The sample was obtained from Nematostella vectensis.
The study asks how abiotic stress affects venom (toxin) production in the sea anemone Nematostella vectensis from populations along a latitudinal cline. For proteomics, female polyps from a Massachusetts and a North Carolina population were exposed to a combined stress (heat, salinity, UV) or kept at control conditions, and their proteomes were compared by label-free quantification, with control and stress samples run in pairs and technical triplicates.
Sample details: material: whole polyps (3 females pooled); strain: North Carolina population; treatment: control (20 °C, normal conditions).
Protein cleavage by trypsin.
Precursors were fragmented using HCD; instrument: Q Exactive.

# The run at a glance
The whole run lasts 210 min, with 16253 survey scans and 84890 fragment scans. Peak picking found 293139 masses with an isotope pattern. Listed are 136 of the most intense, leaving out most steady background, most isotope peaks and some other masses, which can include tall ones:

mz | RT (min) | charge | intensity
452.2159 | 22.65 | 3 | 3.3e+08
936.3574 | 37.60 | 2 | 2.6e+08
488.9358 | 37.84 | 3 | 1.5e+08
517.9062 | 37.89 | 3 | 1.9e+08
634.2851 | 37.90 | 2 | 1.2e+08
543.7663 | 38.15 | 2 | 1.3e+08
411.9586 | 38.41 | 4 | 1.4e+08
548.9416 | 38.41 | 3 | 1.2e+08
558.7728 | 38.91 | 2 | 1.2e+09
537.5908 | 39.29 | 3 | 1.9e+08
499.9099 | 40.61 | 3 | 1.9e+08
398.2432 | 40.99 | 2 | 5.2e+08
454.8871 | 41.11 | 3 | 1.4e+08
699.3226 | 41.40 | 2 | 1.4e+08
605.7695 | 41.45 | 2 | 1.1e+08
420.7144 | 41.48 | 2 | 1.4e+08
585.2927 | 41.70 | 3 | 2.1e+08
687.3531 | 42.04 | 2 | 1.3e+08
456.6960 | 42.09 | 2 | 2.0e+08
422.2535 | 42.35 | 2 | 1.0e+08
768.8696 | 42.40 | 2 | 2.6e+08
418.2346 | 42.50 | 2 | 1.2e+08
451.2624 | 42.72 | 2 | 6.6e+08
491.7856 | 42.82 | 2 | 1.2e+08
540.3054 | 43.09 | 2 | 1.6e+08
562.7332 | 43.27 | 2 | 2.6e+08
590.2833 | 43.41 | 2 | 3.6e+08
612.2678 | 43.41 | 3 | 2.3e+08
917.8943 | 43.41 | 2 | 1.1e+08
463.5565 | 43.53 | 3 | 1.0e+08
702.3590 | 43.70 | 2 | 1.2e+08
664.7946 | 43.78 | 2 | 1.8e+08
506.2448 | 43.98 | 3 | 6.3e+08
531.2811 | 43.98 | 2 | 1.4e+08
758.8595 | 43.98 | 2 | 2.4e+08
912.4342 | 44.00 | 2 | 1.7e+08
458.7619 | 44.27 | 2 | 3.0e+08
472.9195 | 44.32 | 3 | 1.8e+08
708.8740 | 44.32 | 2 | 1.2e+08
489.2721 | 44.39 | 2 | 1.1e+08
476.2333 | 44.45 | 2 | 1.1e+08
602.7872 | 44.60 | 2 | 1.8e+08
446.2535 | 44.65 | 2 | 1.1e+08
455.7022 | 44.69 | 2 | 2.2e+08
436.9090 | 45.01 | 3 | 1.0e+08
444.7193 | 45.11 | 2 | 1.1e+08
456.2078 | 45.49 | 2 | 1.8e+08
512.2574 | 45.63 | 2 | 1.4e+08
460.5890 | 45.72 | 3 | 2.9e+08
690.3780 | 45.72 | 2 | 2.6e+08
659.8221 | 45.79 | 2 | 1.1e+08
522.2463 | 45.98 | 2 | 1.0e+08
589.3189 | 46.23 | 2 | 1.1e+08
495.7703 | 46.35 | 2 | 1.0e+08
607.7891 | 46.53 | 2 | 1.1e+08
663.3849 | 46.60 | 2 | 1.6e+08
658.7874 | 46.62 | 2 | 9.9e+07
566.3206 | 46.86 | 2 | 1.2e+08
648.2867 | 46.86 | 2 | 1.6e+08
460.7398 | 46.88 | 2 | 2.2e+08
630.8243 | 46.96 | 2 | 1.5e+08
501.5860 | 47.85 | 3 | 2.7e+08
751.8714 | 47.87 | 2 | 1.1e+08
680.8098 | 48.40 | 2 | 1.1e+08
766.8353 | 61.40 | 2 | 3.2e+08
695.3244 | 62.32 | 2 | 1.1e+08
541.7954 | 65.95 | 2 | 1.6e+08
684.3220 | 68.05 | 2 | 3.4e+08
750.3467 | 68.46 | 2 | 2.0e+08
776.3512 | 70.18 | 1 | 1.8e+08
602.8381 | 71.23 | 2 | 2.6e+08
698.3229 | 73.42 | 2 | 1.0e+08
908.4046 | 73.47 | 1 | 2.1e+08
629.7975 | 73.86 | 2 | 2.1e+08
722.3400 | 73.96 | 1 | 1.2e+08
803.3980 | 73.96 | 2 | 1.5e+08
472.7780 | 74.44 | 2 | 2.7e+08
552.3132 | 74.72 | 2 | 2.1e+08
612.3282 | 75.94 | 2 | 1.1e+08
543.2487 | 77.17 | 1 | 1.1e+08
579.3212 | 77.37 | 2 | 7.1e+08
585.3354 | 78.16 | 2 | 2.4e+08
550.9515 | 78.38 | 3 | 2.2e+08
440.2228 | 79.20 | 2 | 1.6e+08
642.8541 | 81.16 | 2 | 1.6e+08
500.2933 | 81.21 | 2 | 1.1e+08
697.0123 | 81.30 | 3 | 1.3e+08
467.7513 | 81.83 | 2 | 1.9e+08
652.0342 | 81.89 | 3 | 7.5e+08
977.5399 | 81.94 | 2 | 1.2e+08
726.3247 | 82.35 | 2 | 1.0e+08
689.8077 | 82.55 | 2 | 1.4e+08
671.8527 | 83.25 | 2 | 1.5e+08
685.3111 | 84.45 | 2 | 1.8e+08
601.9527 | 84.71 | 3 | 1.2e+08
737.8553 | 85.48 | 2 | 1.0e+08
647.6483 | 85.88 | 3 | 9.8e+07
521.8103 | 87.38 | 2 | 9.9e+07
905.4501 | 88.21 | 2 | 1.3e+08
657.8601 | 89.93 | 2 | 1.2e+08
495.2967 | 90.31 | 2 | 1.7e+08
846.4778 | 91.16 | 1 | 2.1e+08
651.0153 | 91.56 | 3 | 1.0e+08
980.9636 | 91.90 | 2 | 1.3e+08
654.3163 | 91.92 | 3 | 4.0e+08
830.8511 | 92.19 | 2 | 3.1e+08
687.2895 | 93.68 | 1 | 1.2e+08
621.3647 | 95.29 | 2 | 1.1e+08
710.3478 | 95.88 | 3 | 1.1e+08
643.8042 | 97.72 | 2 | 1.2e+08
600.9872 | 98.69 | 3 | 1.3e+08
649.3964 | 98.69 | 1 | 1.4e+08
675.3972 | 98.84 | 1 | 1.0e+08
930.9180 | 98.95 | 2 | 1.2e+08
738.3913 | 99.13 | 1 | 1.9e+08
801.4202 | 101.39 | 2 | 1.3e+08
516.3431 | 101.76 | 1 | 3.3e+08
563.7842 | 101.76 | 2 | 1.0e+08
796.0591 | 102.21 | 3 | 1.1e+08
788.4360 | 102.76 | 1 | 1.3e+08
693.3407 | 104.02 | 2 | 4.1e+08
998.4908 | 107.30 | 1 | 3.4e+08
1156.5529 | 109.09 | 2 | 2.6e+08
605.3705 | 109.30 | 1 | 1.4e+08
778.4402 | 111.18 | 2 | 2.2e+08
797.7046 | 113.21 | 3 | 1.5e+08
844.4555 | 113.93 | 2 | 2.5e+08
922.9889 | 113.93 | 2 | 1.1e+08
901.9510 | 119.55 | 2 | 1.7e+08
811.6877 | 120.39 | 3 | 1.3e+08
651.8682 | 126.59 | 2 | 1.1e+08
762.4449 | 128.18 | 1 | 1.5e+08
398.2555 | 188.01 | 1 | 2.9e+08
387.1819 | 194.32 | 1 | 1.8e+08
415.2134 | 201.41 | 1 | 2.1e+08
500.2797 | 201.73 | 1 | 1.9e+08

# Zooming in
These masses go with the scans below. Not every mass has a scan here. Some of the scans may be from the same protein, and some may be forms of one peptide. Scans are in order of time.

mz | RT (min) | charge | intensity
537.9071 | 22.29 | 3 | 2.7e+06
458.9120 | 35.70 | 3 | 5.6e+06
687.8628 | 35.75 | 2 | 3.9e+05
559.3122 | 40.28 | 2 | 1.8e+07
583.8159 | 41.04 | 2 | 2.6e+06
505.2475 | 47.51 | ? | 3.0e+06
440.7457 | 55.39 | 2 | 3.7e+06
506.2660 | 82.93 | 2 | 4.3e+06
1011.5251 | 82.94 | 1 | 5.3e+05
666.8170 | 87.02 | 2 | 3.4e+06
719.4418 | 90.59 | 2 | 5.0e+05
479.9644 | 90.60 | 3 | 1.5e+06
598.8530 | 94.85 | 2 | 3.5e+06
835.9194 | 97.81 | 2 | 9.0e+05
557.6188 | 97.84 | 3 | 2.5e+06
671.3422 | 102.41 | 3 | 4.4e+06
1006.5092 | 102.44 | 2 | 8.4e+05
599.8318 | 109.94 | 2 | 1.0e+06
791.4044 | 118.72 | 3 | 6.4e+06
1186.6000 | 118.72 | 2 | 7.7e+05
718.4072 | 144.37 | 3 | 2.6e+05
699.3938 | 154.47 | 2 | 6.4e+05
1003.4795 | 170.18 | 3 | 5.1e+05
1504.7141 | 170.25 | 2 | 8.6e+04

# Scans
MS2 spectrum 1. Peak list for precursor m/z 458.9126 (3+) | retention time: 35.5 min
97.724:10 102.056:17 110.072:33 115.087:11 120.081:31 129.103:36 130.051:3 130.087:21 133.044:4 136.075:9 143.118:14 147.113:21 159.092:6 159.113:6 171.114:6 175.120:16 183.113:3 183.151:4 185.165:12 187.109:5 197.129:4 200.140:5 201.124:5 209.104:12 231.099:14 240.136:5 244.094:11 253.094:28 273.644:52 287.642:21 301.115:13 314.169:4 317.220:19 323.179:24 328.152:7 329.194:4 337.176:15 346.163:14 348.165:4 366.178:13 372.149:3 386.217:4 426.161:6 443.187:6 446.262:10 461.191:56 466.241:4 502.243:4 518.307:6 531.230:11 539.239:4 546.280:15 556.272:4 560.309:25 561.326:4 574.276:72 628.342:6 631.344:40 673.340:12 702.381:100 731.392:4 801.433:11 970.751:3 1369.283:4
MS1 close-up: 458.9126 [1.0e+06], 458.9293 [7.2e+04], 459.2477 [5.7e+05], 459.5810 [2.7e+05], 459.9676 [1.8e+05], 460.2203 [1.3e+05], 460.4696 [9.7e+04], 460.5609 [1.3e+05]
Annotated peaks: 147.113 y1 +K, 317.220 y3 +GI, 159.113 y3 2+, 446.262 y4 +E, 560.309 y5 +N, 631.344 y6 +A, 702.381 y7 +A, 209.104 b2 +AH, 346.163 b3 +H, 461.191 b4 +D, 231.099 b4 2+, 574.276 b5 +L, 287.642 b5 2+, 673.340 b6 +V, 337.176 b6 2+, 129.103 y1-H2O, 130.087 y1-NH3, 328.152 b3-H2O, 546.280 a5, 143.118 VA-CO internal, 171.114 VA internal, 244.094 NE internal, 253.094 HD internal, 301.115 NEG internal, 366.178 HDL internal, 102.056 E immonium, 110.072 H immonium
Top candidate: AHHDLVAANEGIK
Est. probability: 99%
Source protein: Glutathione transferase (NEMVEDRAFT_v1g179696, A7RMA1)

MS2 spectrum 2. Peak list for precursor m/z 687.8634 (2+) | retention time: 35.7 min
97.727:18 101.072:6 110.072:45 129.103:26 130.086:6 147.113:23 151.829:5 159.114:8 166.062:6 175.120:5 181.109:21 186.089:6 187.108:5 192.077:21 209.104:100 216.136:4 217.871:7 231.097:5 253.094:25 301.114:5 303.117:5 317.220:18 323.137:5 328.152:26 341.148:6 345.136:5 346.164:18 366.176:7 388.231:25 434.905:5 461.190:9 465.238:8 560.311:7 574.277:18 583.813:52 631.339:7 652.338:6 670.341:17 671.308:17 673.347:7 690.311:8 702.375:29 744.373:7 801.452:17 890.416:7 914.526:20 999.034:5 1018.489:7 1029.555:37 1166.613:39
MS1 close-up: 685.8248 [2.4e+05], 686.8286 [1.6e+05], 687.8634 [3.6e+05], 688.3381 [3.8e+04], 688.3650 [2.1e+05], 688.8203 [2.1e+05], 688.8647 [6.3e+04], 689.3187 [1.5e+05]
Same neutral mass as scan 1, in a different charge state and at about the same time. Recurring here: scan 1's b4, b5, b6, y1, y3, y5, y6 and y7.
Annotated peaks: 147.113 y1 +K, 317.220 y3 +GI, 560.311 y5 +NE, 631.339 y6 +A, 702.375 y7 +A, 801.452 y8 +V, 914.526 y9 +L, 1029.555 y10 +D, 1166.613 y11 +H, 583.813 y11 2+, 652.338 y12 2+ +H, 209.104 b2 +AH, 346.164 b3 +H, 461.190 b4 +D, 574.277 b5 +L, 673.347 b6 +V, 744.373 b7 +A, 465.238 b9 2+ +AN, 129.103 y1-H2O, 130.086 y1-NH3, 328.152 b3-H2O, 181.109 a2, 186.089 AN internal, 253.094 HD internal, 301.114 NEG internal, 366.176 HDL internal, 110.072 H immonium
Top candidate: AHHDLVAANEGIK
Est. probability: 99%
Source protein: Glutathione transferase (NEMVEDRAFT_v1g179696, A7RMA1)

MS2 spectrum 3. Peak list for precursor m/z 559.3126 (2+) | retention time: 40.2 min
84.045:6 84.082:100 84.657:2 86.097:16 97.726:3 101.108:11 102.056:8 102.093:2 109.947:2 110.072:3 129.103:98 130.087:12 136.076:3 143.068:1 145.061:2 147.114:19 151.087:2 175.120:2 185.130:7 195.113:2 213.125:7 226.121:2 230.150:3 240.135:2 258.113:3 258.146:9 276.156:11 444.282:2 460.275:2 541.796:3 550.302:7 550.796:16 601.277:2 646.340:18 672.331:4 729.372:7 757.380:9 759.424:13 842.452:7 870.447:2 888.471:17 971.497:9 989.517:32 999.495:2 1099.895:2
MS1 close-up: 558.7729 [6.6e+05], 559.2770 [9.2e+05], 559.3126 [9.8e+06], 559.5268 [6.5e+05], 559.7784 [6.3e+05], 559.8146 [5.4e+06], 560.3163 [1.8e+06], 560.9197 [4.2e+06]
Annotated peaks: 147.114 y1 +K, 276.156 y2 +E, 460.275 y4 +AL, 646.340 y6 +GE, 759.424 y7 +L, 888.471 y8 +E, 989.517 y9 +T, 230.150 b2 +KT, 729.372 b7, 842.452 b8 +L, 971.497 b9 +E, 129.103 y1-H2O, 130.087 y1-NH3, 258.146 y2-H2O, 870.447 y8-H2O, 213.125 b2-NH3, 101.108 a1, 550.302 prec-H2O 2+, 550.796 prec-NH3 2+, 185.130 AL internal, 84.045 E-H2O immonium, 84.082 K-NH3 immonium, 86.097 L/I immonium, 102.056 E immonium
Top candidate: KTELGEALEK
Est. probability: 99%
Source protein: Glutathione transferase (NEMVEDRAFT_v1g179696, A7RMA1)

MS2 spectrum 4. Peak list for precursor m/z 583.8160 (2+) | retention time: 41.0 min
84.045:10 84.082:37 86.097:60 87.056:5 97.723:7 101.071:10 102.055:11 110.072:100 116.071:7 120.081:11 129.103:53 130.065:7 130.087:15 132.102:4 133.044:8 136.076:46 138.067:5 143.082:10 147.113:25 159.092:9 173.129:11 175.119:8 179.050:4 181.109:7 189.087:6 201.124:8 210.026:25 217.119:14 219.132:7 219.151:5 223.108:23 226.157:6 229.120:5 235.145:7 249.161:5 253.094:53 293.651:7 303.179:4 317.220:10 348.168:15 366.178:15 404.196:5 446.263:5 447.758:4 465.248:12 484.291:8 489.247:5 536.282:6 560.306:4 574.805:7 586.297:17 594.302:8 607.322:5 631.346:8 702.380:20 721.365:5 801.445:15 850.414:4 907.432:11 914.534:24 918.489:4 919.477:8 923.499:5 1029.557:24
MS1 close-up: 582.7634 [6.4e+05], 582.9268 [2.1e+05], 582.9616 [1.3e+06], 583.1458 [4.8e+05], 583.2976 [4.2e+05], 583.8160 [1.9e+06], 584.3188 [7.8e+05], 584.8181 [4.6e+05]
Against scan 2, the neutral mass is about 208.09 Da lighter. The peaks in common include scan 2's y1, y3, y5, y6, y7, y8, y9 and y10. Shifted by that mass: scan 2's b4 to 253.094 (b2 here), b5 to 366.178 (b3 here), b6 to 465.248 (b4 here), b7 to 536.282 (b5 here).
Annotated peaks: 147.113 y1 +K, 317.220 y3 +GI, 446.263 y4 +E, 560.306 y5 +N, 631.346 y6 +A, 702.380 y7 +A, 801.445 y8 +V, 914.534 y9 +L, 1029.557 y10 +D, 253.094 b2 +HD, 366.178 b3 +L, 465.248 b4 +V, 536.282 b5 +A, 607.322 b6 +A, 721.365 b7 +N, 850.414 b8 +E, 907.432 b9 +G, 129.103 y1-H2O, 130.087 y1-NH3, 348.168 b3-H2O, 574.805 prec-H2O 2+, 143.082 AA internal, 201.124 DL-CO internal, 229.120 DL internal, 84.045 E-H2O immonium, 84.082 K-NH3 immonium, 86.097 L/I immonium, 87.056 N immonium, 102.055 E immonium, 110.072 H immonium
Top candidate: HDLVAANEGIK
Est. probability: 99%
Source protein: Glutathione transferase (NEMVEDRAFT_v1g179696, A7RMA1)

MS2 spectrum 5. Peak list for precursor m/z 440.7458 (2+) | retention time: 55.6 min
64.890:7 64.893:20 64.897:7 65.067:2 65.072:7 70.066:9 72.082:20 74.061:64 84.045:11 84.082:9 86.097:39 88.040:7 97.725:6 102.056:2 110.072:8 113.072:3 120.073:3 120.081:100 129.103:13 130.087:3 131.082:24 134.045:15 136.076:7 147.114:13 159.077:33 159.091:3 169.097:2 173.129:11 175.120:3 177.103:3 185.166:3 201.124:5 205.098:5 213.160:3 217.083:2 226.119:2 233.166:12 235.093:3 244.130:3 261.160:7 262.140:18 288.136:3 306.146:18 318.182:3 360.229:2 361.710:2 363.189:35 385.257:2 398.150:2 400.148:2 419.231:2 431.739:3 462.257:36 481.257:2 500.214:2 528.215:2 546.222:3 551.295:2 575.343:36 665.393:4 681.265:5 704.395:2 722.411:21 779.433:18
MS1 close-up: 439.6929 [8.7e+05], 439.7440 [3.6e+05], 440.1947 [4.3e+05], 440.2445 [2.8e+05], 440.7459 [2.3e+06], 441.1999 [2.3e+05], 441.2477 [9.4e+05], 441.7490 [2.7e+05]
Annotated peaks: 147.114 y1 +K, 262.140 y2 +D, 363.189 y3 +T, 462.257 y4 +V, 575.343 y5 +L, 722.411 y6 +F, 361.710 y6 2+, 779.433 y7 +G, 159.077 b2 +TG, 306.146 b3 +F, 419.231 b4 +L, 129.103 y1-H2O, 130.087 y1-NH3, 244.130 y2-H2O, 704.395 y6-H2O, 288.136 b3-H2O, 74.061 a1, 131.082 a2, 431.739 prec-H2O 2+, 173.129 VT-CO internal, 177.103 GF-CO internal, 185.166 LV-CO internal, 201.124 VT internal, 205.098 GF internal, 213.160 LV internal, 217.083 TD internal, 233.166 FL-CO internal, 261.160 FL internal, 318.182 GFL internal, 360.229 FLV internal, 72.082 V immonium, 84.082 K-NH3 immonium, 86.097 L/I immonium, 88.040 D immonium, 120.081 F immonium
Top candidate: TGFLVTDK
Est. probability: 99%
Source protein: Glutathione transferase (NEMVEDRAFT_v1g179696, A7RMA1)

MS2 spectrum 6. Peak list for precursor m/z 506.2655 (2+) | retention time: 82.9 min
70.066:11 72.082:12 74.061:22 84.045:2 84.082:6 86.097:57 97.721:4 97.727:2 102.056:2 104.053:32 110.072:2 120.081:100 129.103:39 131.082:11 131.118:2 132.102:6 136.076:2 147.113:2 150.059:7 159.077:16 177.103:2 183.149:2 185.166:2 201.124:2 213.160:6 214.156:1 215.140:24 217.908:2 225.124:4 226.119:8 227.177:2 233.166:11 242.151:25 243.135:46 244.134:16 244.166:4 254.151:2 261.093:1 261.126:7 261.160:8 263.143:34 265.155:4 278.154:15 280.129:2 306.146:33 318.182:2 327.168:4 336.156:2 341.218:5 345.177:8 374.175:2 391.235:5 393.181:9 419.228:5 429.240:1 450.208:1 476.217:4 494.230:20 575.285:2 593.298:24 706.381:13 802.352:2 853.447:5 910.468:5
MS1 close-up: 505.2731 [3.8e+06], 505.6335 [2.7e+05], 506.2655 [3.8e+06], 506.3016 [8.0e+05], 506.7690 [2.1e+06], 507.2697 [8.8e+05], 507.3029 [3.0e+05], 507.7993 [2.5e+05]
Against scan 5, the neutral mass is about 131.04 Da heavier. The peaks in common include that scan's b2, b3 and b4. Moved by the same mass: that scan's y1 to 278.154 (y2 here), y2 to 393.181 (y3 here), y3 to 494.230 (y4 here), y4 to 593.298 (y5 here), y5 to 706.381 (y6 here).
Annotated peaks: 150.059 y1 +M, 278.154 y2 +K, 393.181 y3 +D, 494.230 y4 +T, 593.298 y5 +V, 706.381 y6 +L, 853.447 y7 +F, 910.468 y8 +G, 159.077 b2 +TG, 306.146 b3 +F, 419.228 b4 +L, 261.126 y2-NH3, 476.217 y4-H2O, 575.285 y5-H2O, 345.177 y6-NH3 2+, 74.061 a1, 131.082 a2, 391.235 a4, 185.166 LV-CO internal, 201.124 VT internal, 213.160 LV internal, 233.166 FL-CO internal, 261.160 FL internal, 318.182 GFL internal, 72.082 V immonium, 84.082 K-NH3 immonium, 86.097 L/I immonium, 104.053 M immonium, 120.081 F immonium
Top candidate: TGFLVTDKM
Est. probability: 99%
Source protein: Glutathione transferase (NEMVEDRAFT_v1g179696, A7RMA1)

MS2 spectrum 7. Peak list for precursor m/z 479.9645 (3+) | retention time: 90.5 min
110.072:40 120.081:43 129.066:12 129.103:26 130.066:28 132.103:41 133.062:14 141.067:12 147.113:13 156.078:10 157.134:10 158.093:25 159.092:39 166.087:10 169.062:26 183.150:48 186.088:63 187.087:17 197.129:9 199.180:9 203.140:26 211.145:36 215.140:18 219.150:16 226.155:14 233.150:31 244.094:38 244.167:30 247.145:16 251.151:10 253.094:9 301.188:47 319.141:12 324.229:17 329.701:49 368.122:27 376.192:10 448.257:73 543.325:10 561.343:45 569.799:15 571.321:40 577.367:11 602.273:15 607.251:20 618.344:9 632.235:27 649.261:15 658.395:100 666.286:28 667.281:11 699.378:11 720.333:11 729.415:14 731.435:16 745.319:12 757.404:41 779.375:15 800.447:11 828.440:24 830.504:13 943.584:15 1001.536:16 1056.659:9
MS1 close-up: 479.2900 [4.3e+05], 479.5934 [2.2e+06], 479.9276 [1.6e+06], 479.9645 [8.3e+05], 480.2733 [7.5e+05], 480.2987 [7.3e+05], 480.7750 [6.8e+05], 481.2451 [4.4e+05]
Annotated peaks: 147.113 y1 +K, 618.344 y5, 731.435 y6 +I, 830.504 y7 +V, 943.584 y8 +L, 1056.659 y9 +L, 577.367 y10 2+ +P, 186.088 b2 +GQ, 129.103 y1-H2O, 169.062 b2-NH3, 158.093 a2
Top candidate: GQVPLLVIDDKIK
Est. probability: 90%
Source protein: Glutathione transferase (NEMVEDRAFT_v1g179696, A7RMA1)

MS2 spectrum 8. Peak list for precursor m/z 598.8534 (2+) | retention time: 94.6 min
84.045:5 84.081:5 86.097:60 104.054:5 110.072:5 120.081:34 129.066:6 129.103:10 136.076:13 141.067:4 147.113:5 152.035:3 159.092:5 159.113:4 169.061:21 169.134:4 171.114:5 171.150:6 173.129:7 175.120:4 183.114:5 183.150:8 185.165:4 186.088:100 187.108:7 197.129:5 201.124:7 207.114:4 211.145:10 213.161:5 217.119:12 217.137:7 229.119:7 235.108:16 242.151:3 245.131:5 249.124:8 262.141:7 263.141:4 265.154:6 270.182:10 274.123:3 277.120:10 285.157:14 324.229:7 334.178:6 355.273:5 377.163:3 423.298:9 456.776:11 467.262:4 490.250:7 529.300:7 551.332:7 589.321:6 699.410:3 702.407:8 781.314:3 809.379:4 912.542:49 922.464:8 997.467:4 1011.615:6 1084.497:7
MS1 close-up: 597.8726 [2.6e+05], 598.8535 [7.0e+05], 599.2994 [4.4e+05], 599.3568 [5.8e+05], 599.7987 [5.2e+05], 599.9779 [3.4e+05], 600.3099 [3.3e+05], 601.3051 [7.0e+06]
Relative to scan 7, the neutral mass is about 241.18 Da lighter. The peaks in common include that scan's b2 and y1. Moved by the same mass, divided by the ion's charge: that scan's y6 to 490.250 (y4 here), y7 to 589.321 (y5 here), y8 to 702.407 (y6 here), y10 2+ to 456.776 (y8 2+ here).
Annotated peaks: 147.113 y1 +K, 262.141 y2 +D, 490.250 y4 +ID, 589.321 y5 +V, 702.407 y6 +L, 912.542 y8 +PL, 456.776 y8 2+, 1011.615 y9 +V, 186.088 b2 +GQ, 285.157 b3 +V, 129.103 y1-H2O, 169.061 b2-NH3, 169.134 VP-CO internal, 183.150 PL-CO internal, 185.165 LV-CO internal, 197.129 VP internal, 201.124 ID-CO internal, 211.145 PL internal, 213.161 LV internal, 229.119 ID internal, 324.229 PLL internal, 423.298 VPLL internal, 84.045 Q-NH3 immonium, 84.081 K-NH3 immonium, 86.097 L/I immonium
Top candidate: GQVPLLVIDDK
Est. probability: 99%
Source protein: Glutathione transferase (NEMVEDRAFT_v1g179696, A7RMA1)

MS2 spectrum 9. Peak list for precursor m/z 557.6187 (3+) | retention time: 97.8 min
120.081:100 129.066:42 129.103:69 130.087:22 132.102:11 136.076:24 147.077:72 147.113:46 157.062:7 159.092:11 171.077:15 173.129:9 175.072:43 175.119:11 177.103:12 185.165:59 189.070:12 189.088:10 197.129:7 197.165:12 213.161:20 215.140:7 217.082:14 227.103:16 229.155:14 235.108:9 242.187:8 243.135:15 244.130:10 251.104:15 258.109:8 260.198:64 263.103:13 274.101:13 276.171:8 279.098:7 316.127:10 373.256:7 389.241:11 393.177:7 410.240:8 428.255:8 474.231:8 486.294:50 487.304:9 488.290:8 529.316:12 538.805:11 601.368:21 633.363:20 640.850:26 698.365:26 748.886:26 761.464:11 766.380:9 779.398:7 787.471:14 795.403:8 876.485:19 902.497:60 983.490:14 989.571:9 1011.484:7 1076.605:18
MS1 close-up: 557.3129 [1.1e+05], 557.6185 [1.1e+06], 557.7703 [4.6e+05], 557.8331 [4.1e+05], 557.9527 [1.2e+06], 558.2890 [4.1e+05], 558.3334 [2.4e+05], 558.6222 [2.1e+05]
Annotated peaks: 147.113 y1 +K, 260.198 y2 +I, 389.241 y3 +E, 486.294 y4 +P, 633.363 y5 +F, 761.464 y6 +K, 876.485 y7 +D, 989.571 y8 +L, 1076.605 y9 +S, 538.805 y9 2+, 640.850 y11 2+ +GF, 698.365 y12 2+ +D, 748.886 y13 2+ +T, 175.072 b2 +SS, 129.103 y1-H2O, 130.087 y1-NH3, 242.187 y2-H2O, 157.062 b2-H2O, 258.109 b3-H2O, 147.077 a2, 171.077 ST-H2O internal, 189.088 ST internal, 215.140 EI-CO internal, 217.082 TD internal, 227.103 PE internal, 235.108 FS internal, 243.135 EI internal, 244.130 DK internal, 276.171 KF internal, 120.081 F immonium
Top candidate: SSTDGFSLDKFPEIK
Est. probability: 99%
Source protein: Glutathione transferase (NEMVEDRAFT_v1g179696, A7RMA1)

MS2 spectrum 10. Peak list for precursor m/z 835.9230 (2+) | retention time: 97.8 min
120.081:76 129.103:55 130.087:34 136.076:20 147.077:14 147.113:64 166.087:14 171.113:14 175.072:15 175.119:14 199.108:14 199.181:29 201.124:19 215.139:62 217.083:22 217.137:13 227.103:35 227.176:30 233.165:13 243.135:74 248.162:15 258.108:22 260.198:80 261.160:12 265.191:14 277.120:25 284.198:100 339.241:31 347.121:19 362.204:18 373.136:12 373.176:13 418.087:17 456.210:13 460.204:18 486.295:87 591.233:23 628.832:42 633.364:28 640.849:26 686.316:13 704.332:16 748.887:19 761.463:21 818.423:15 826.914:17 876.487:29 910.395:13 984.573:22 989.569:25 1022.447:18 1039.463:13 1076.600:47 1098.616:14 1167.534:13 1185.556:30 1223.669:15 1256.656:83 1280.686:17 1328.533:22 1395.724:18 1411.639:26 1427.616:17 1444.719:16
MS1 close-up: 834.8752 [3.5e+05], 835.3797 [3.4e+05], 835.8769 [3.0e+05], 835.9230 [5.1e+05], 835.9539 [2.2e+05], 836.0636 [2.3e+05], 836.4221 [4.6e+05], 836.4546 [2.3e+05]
The same neutral mass as scan 9, in a different charge state and at about the same time. Shared peaks include scan 9's y4, y5, y6, y7, y8, y9, y11 2+ and y13 2+.
Annotated peaks: 147.113 y1 +K, 260.198 y2 +I, 486.295 y4 +PE, 633.364 y5 +F, 761.463 y6 +K, 876.487 y7 +D, 989.569 y8 +L, 1076.600 y9 +S, 1223.669 y10 +F, 1280.686 y11 +G, 640.849 y11 2+, 1395.724 y12 +D, 748.887 y13 2+ +T, 175.072 b2 +SS, 1185.556 b11, 1411.639 b13 +PE, 129.103 y1-H2O, 130.087 y1-NH3, 258.108 b3-H2O, 373.136 b4-H2O, 1167.534 b11-H2O, 147.077 a2, 826.914 prec-H2O 2+, 199.108 PE-CO internal, 201.124 SL internal, 215.139 EI-CO internal, 217.083 TD internal, 227.103 PE internal, 243.135 EI internal, 120.081 F immonium
Top candidate: SSTDGFSLDKFPEIK
Est. probability: 99%
Source protein: Glutathione transferase (NEMVEDRAFT_v1g179696, A7RMA1)

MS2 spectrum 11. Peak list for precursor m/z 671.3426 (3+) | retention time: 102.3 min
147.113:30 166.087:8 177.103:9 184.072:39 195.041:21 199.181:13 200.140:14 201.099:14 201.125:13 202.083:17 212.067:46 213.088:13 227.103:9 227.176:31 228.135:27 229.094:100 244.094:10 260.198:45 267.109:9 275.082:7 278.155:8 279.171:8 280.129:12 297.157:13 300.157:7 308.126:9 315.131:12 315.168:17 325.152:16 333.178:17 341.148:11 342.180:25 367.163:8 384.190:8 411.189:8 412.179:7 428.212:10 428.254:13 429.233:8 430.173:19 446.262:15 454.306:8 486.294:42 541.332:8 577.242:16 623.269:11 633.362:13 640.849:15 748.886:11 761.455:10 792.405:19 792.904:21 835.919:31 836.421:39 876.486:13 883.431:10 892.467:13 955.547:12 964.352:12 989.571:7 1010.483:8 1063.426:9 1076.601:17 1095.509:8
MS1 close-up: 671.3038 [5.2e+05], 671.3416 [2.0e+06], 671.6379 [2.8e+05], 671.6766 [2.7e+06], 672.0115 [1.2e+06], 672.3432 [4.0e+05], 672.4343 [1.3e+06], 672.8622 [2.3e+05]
Compared with scan 9, the neutral mass is about 341.17 Da heavier. The peaks in common include that scan's y4, y5, y6, y7, y8, y9, y11 2+ and y13 2+.
Annotated peaks: 147.113 y1 +K, 260.198 y2 +I, 486.294 y4 +PE, 633.362 y5 +F, 761.455 y6 +K, 876.486 y7 +D, 989.571 y8 +L, 1076.601 y9 +S, 640.849 y11 2+ +GF, 748.886 y13 2+ +TD, 792.405 y14 2+ +S, 835.919 y15 2+ +S, 892.467 y16 2+ +L, 229.094 b2 +NN, 342.180 b3 +L, 212.067 b2-NH3, 325.152 b3-NH3, 412.179 b4-NH3, 201.099 a2, 200.140 NL-CO internal, 201.125 LS internal, 227.103 PE internal, 228.135 NL internal, 297.157 NLS-H2O internal, 315.168 NLS internal, 792.904 y14 2+ M+1, 836.421 y15 2+ M+1
Top candidate: NNLSSTDGFSLDKFPEIK
Est. probability: 99%
Source protein: Glutathione transferase (NEMVEDRAFT_v1g179696, A7RMA1)

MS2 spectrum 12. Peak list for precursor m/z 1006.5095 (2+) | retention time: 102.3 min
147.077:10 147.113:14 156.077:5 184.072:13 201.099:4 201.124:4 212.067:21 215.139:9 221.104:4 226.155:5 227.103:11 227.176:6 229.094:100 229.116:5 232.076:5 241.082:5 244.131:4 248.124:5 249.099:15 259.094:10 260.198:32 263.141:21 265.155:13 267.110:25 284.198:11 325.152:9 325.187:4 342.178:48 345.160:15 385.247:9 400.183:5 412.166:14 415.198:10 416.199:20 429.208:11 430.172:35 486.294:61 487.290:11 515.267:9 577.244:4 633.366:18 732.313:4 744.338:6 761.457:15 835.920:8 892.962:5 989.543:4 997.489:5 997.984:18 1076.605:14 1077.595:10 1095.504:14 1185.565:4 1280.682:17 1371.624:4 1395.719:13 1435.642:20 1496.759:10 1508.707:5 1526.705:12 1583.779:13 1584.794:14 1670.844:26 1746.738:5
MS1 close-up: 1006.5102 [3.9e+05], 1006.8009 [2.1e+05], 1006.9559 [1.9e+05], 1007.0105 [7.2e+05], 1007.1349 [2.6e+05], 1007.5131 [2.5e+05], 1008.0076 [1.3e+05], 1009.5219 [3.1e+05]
Same neutral mass as scan 11, at another charge and at about the same time. Recurring here: that scan's b3, y1, y2, y4, y5, y6, y9 and y15 2+.
Annotated peaks: 147.113 y1 +K, 260.198 y2 +I, 486.294 y4 +PE, 633.366 y5 +F, 761.457 y6 +K, 1076.605 y9 +SLD, 1280.682 y11 +GF, 1395.719 y12 +D, 1496.759 y13 +T, 1583.779 y14 +S, 1670.844 y15 +S, 835.920 y15 2+, 229.094 b2 +NN, 342.178 b3 +L, 429.208 b4 +S, 732.313 b7 +STD, 1526.705 b14, 212.067 b2-NH3, 325.152 b3-NH3, 1508.707 b14-H2O, 201.099 a2, 997.489 prec-H2O 2+, 997.984 prec-NH3 2+, 201.124 LS internal, 227.103 PE internal, 244.131 DK internal, 1584.794 y14 M+1
Top candidate: NNLSSTDGFSLDKFPEIK
Est. probability: 99%
Source protein: Glutathione transferase (NEMVEDRAFT_v1g179696, A7RMA1)

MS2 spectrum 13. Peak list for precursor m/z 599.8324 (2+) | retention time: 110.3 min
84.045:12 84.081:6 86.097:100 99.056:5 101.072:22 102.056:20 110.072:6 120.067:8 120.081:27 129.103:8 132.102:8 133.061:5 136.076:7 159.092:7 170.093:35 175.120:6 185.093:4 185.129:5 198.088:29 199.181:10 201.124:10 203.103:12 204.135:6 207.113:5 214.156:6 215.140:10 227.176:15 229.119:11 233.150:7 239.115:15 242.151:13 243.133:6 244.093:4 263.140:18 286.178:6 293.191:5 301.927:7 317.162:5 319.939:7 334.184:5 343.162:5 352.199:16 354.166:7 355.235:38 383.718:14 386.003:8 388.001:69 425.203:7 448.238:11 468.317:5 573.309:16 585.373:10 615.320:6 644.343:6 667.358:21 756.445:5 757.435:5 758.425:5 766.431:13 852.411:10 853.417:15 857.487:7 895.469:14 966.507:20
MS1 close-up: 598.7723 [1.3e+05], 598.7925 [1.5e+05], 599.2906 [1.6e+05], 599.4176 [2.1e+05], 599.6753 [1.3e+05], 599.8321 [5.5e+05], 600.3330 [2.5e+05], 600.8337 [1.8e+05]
Annotated peaks: 120.067 y1 +T, 233.150 y2 +L, 239.115 b2 +TH, 352.199 b3 +L, 667.358 b6 +PAF, 334.184 b6 2+, 766.431 b7 +V, 383.718 b7 2+, 895.469 b8 +E, 448.238 b8 2+, 966.507 b9 +A, 102.056 y1-H2O, 215.140 y2-H2O, 286.178 y3-H2O, 615.320 PAFVEA internal, 84.045 E-H2O immonium, 86.097 L/I immonium, 110.072 H immonium, 120.081 F immonium
Top candidate: THLPAFVEALT
Est. probability: 99%
Source protein: Glutathione transferase (NEMVEDRAFT_v1g179696, A7RMA1)

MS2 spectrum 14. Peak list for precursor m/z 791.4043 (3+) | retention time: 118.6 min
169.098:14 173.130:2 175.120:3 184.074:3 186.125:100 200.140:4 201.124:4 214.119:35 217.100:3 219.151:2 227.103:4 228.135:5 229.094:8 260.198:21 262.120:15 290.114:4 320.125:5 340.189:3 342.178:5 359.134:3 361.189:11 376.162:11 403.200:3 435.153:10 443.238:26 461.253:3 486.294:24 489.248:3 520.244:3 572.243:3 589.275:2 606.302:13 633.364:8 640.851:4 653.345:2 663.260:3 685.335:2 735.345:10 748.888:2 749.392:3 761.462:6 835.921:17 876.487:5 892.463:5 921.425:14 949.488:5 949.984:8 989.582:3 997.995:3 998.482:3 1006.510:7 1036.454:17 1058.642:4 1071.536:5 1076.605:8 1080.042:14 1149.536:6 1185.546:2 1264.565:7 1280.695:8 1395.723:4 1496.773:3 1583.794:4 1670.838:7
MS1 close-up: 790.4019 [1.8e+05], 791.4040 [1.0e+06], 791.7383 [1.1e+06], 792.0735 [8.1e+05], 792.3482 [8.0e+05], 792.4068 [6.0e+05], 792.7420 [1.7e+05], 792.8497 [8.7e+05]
Against scan 11, this peptide measures about 360.19 Da heavier. The peaks in common include scan 11's y5, y6, y7, y9, y11 2+, y13 2+, y15 2+ and y16 2+. Shifted by that mass: that scan's b2 to 589.275 (b5 here).
Annotated peaks: 260.198 y2 +IK, 486.294 y4 +PE, 633.364 y5 +F, 761.462 y6 +K, 876.487 y7 +D, 1076.605 y9 +SL, 1280.695 y11 +GF, 640.851 y11 2+, 1395.723 y12 +D, 1496.773 y13 +T, 748.888 y13 2+, 1583.794 y14 +S, 1670.838 y15 +S, 835.921 y15 2+, 892.463 y16 2+ +L, 949.488 y17 2+ +N, 1006.510 y18 2+ +N, 1080.042 y19 2+ +F, 214.119 b2 +NV, 361.189 b3 +F, 589.275 b5 +NN, 997.995 y18-NH3 2+, 1071.536 y19-NH3 2+, 685.335 b6-NH3, 186.125 a2, 173.130 LS-CO internal, 200.140 NL-CO internal, 201.124 LS internal, 227.103 PE internal, 228.135 NL internal, 229.094 NN internal, 262.120 FN internal, 320.125 DGF internal, 340.189 PEI internal, 342.178 NNL internal, 376.162 FNN internal, 489.248 FNNL internal, 749.392 y13 2+ M+1, 949.984 y17 2+ M+1
Top candidate: NVFNNLSSTDGFSLDKFPEIK
Est. probability: 99%
Source protein: Glutathione transferase (NEMVEDRAFT_v1g179696, A7RMA1)

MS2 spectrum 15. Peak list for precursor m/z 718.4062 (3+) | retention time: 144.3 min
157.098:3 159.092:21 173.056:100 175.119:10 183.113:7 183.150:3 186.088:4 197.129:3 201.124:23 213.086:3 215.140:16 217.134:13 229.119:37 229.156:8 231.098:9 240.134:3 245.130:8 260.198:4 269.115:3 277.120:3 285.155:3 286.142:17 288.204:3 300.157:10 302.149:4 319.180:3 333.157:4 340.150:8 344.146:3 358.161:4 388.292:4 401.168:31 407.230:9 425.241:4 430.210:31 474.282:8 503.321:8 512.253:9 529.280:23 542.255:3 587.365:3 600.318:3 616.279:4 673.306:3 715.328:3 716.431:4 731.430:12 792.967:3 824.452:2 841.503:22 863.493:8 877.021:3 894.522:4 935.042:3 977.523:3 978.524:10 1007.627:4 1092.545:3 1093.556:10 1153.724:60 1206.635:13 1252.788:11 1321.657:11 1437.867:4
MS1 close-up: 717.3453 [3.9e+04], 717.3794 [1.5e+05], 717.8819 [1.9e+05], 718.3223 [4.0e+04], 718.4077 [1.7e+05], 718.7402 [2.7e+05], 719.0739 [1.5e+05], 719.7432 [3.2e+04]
Annotated peaks: 260.198 y2 +IK, 388.292 y3 +K, 503.321 y4 +D, 731.430 y6 +ID, 1153.724 y10, 1252.788 y11 +V, 1437.867 y13 +GQ, 792.967 y14 2+ +F, 841.503 y15 2+ +P, 877.021 y16 2+ +A, 173.056 b1 +[+43.0058]-E, 286.142 b2 +I, 401.168 b3 +D, 186.088 GQ internal, 197.129 VP internal, 201.124 ID-CO internal, 217.134 PF-CO internal, 229.119 ID internal, 245.130 PF internal, 285.155 GQV internal, 300.157 IDA internal, 302.149 PFG internal, 333.157 FGQ internal, 344.146 IDD internal, 430.210 PFGQ internal, 529.280 PFGQV internal
Top candidate: [+43.0058]-EIDAPFGQVPLLVIDDKIK
Est. probability: 90%
Source protein: Glutathione transferase (NEMVEDRAFT_v1g179696, A7RMA1)

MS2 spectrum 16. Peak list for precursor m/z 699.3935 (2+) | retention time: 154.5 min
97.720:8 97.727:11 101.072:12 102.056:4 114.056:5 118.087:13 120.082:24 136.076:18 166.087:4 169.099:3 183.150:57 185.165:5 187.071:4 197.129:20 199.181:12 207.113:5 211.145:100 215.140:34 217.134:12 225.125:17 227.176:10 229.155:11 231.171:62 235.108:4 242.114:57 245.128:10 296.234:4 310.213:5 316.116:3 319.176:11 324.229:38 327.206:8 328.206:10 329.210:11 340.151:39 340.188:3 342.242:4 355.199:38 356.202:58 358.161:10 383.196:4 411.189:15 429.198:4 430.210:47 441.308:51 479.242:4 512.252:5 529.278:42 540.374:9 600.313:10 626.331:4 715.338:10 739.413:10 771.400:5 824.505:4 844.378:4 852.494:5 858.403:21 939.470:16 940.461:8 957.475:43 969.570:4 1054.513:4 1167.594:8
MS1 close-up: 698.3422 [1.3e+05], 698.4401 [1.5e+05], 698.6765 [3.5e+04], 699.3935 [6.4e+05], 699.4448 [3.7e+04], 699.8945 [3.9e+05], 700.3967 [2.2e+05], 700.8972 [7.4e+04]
Annotated peaks: 118.087 y1 +V, 231.171 y2 +L, 441.308 y4 +PL, 540.374 y5 +V, 969.570 y9, 358.161 b3 +EID, 429.198 b4 +A, 858.403 b8, 957.475 b9 +V, 1054.513 b10 +P, 1167.594 b11 +L, 225.125 b2-H2O, 340.151 b3-H2O, 411.189 b4-H2O, 939.470 b9-H2O, 102.056 a1, 215.140 a2, 310.213 VPL internal, 324.229 PLL internal, 430.210 PFGQ internal, 529.278 PFGQV internal, 626.331 PFGQVP internal, 101.072 Q immonium, 120.082 F immonium
Top candidate: EIDAPFGQVPLLV
Est. probability: 99%
Source protein: Glutathione transferase (NEMVEDRAFT_v1g179696, A7RMA1)

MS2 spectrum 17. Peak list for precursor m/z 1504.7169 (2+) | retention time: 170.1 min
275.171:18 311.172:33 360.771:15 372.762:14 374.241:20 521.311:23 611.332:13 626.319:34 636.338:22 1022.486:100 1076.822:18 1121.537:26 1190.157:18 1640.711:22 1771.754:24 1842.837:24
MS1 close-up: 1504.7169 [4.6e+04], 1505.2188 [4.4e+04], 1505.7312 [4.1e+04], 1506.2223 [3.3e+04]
Annotated peaks: 275.171 y2 +QK, 374.241 y3 +V, 521.311 y4 +F, 636.338 y5 +D, 1022.486 y9, 1121.537 y10 +V, 1640.711 y14, 1771.754 y15 +M, 1842.837 y16 +A, 311.172 PVN internal, 626.319 PVNSLD internal
Top candidate: EGGLAPVNSLDIAMC[+57.0215]DMIVGAEEDFVQK
Est. probability: 90%
Source protein: Glutathione transferase (NEMVEDRAFT_v1g179696, A7RMA1)

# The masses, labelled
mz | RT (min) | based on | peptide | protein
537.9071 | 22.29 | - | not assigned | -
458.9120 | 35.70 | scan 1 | AHHDLVAANEGIK | Glutathione transferase (A7RMA1)
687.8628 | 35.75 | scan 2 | AHHDLVAANEGIK | Glutathione transferase (A7RMA1)
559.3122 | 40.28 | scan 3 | KTELGEALEK | Glutathione transferase (A7RMA1)
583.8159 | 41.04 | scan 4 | HDLVAANEGIK | Glutathione transferase (A7RMA1)
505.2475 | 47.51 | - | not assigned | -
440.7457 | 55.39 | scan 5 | TGFLVTDK | Glutathione transferase (A7RMA1)
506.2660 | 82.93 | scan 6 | TGFLVTDKM | Glutathione transferase (A7RMA1)
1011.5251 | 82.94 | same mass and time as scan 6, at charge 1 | TGFLVTDKM | Glutathione transferase (A7RMA1)
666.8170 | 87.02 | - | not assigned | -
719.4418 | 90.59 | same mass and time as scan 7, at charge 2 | GQVPLLVIDDKIK | Glutathione transferase (A7RMA1)
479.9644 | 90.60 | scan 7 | GQVPLLVIDDKIK | Glutathione transferase (A7RMA1)
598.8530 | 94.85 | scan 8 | GQVPLLVIDDK | Glutathione transferase (A7RMA1)
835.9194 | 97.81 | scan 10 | SSTDGFSLDKFPEIK | Glutathione transferase (A7RMA1)
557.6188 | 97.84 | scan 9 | SSTDGFSLDKFPEIK | Glutathione transferase (A7RMA1)
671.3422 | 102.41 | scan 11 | NNLSSTDGFSLDKFPEIK | Glutathione transferase (A7RMA1)
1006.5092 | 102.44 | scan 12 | NNLSSTDGFSLDKFPEIK | Glutathione transferase (A7RMA1)
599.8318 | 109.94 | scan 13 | THLPAFVEALT | Glutathione transferase (A7RMA1)
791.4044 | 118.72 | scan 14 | NVFNNLSSTDGFSLDKFPEIK | Glutathione transferase (A7RMA1)
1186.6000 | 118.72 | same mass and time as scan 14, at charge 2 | NVFNNLSSTDGFSLDKFPEIK | Glutathione transferase (A7RMA1)
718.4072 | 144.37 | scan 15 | [+43.0058]-EIDAPFGQVPLLVIDDKIK | Glutathione transferase (A7RMA1)
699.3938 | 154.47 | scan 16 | EIDAPFGQVPLLV | Glutathione transferase (A7RMA1)
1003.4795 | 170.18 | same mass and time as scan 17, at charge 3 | EGGLAPVNSLDIAMC[+57.0215]DMIVGAEEDFVQK | Glutathione transferase (A7RMA1)
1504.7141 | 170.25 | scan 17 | EGGLAPVNSLDIAMC[+57.0215]DMIVGAEEDFVQK | Glutathione transferase (A7RMA1)

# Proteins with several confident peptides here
- Scans 1, 2, 3, 4, 5, 6, 7, 8, 9, 10, 11, 12, 13, 14, 15, 16 and 17: 14 peptides of Glutathione transferase (NEMVEDRAFT_v1g179696, A7RMA1). These scans cover residues 45-63, 77-104, 117-137, 147-155 and 164-197 of its 208 residues.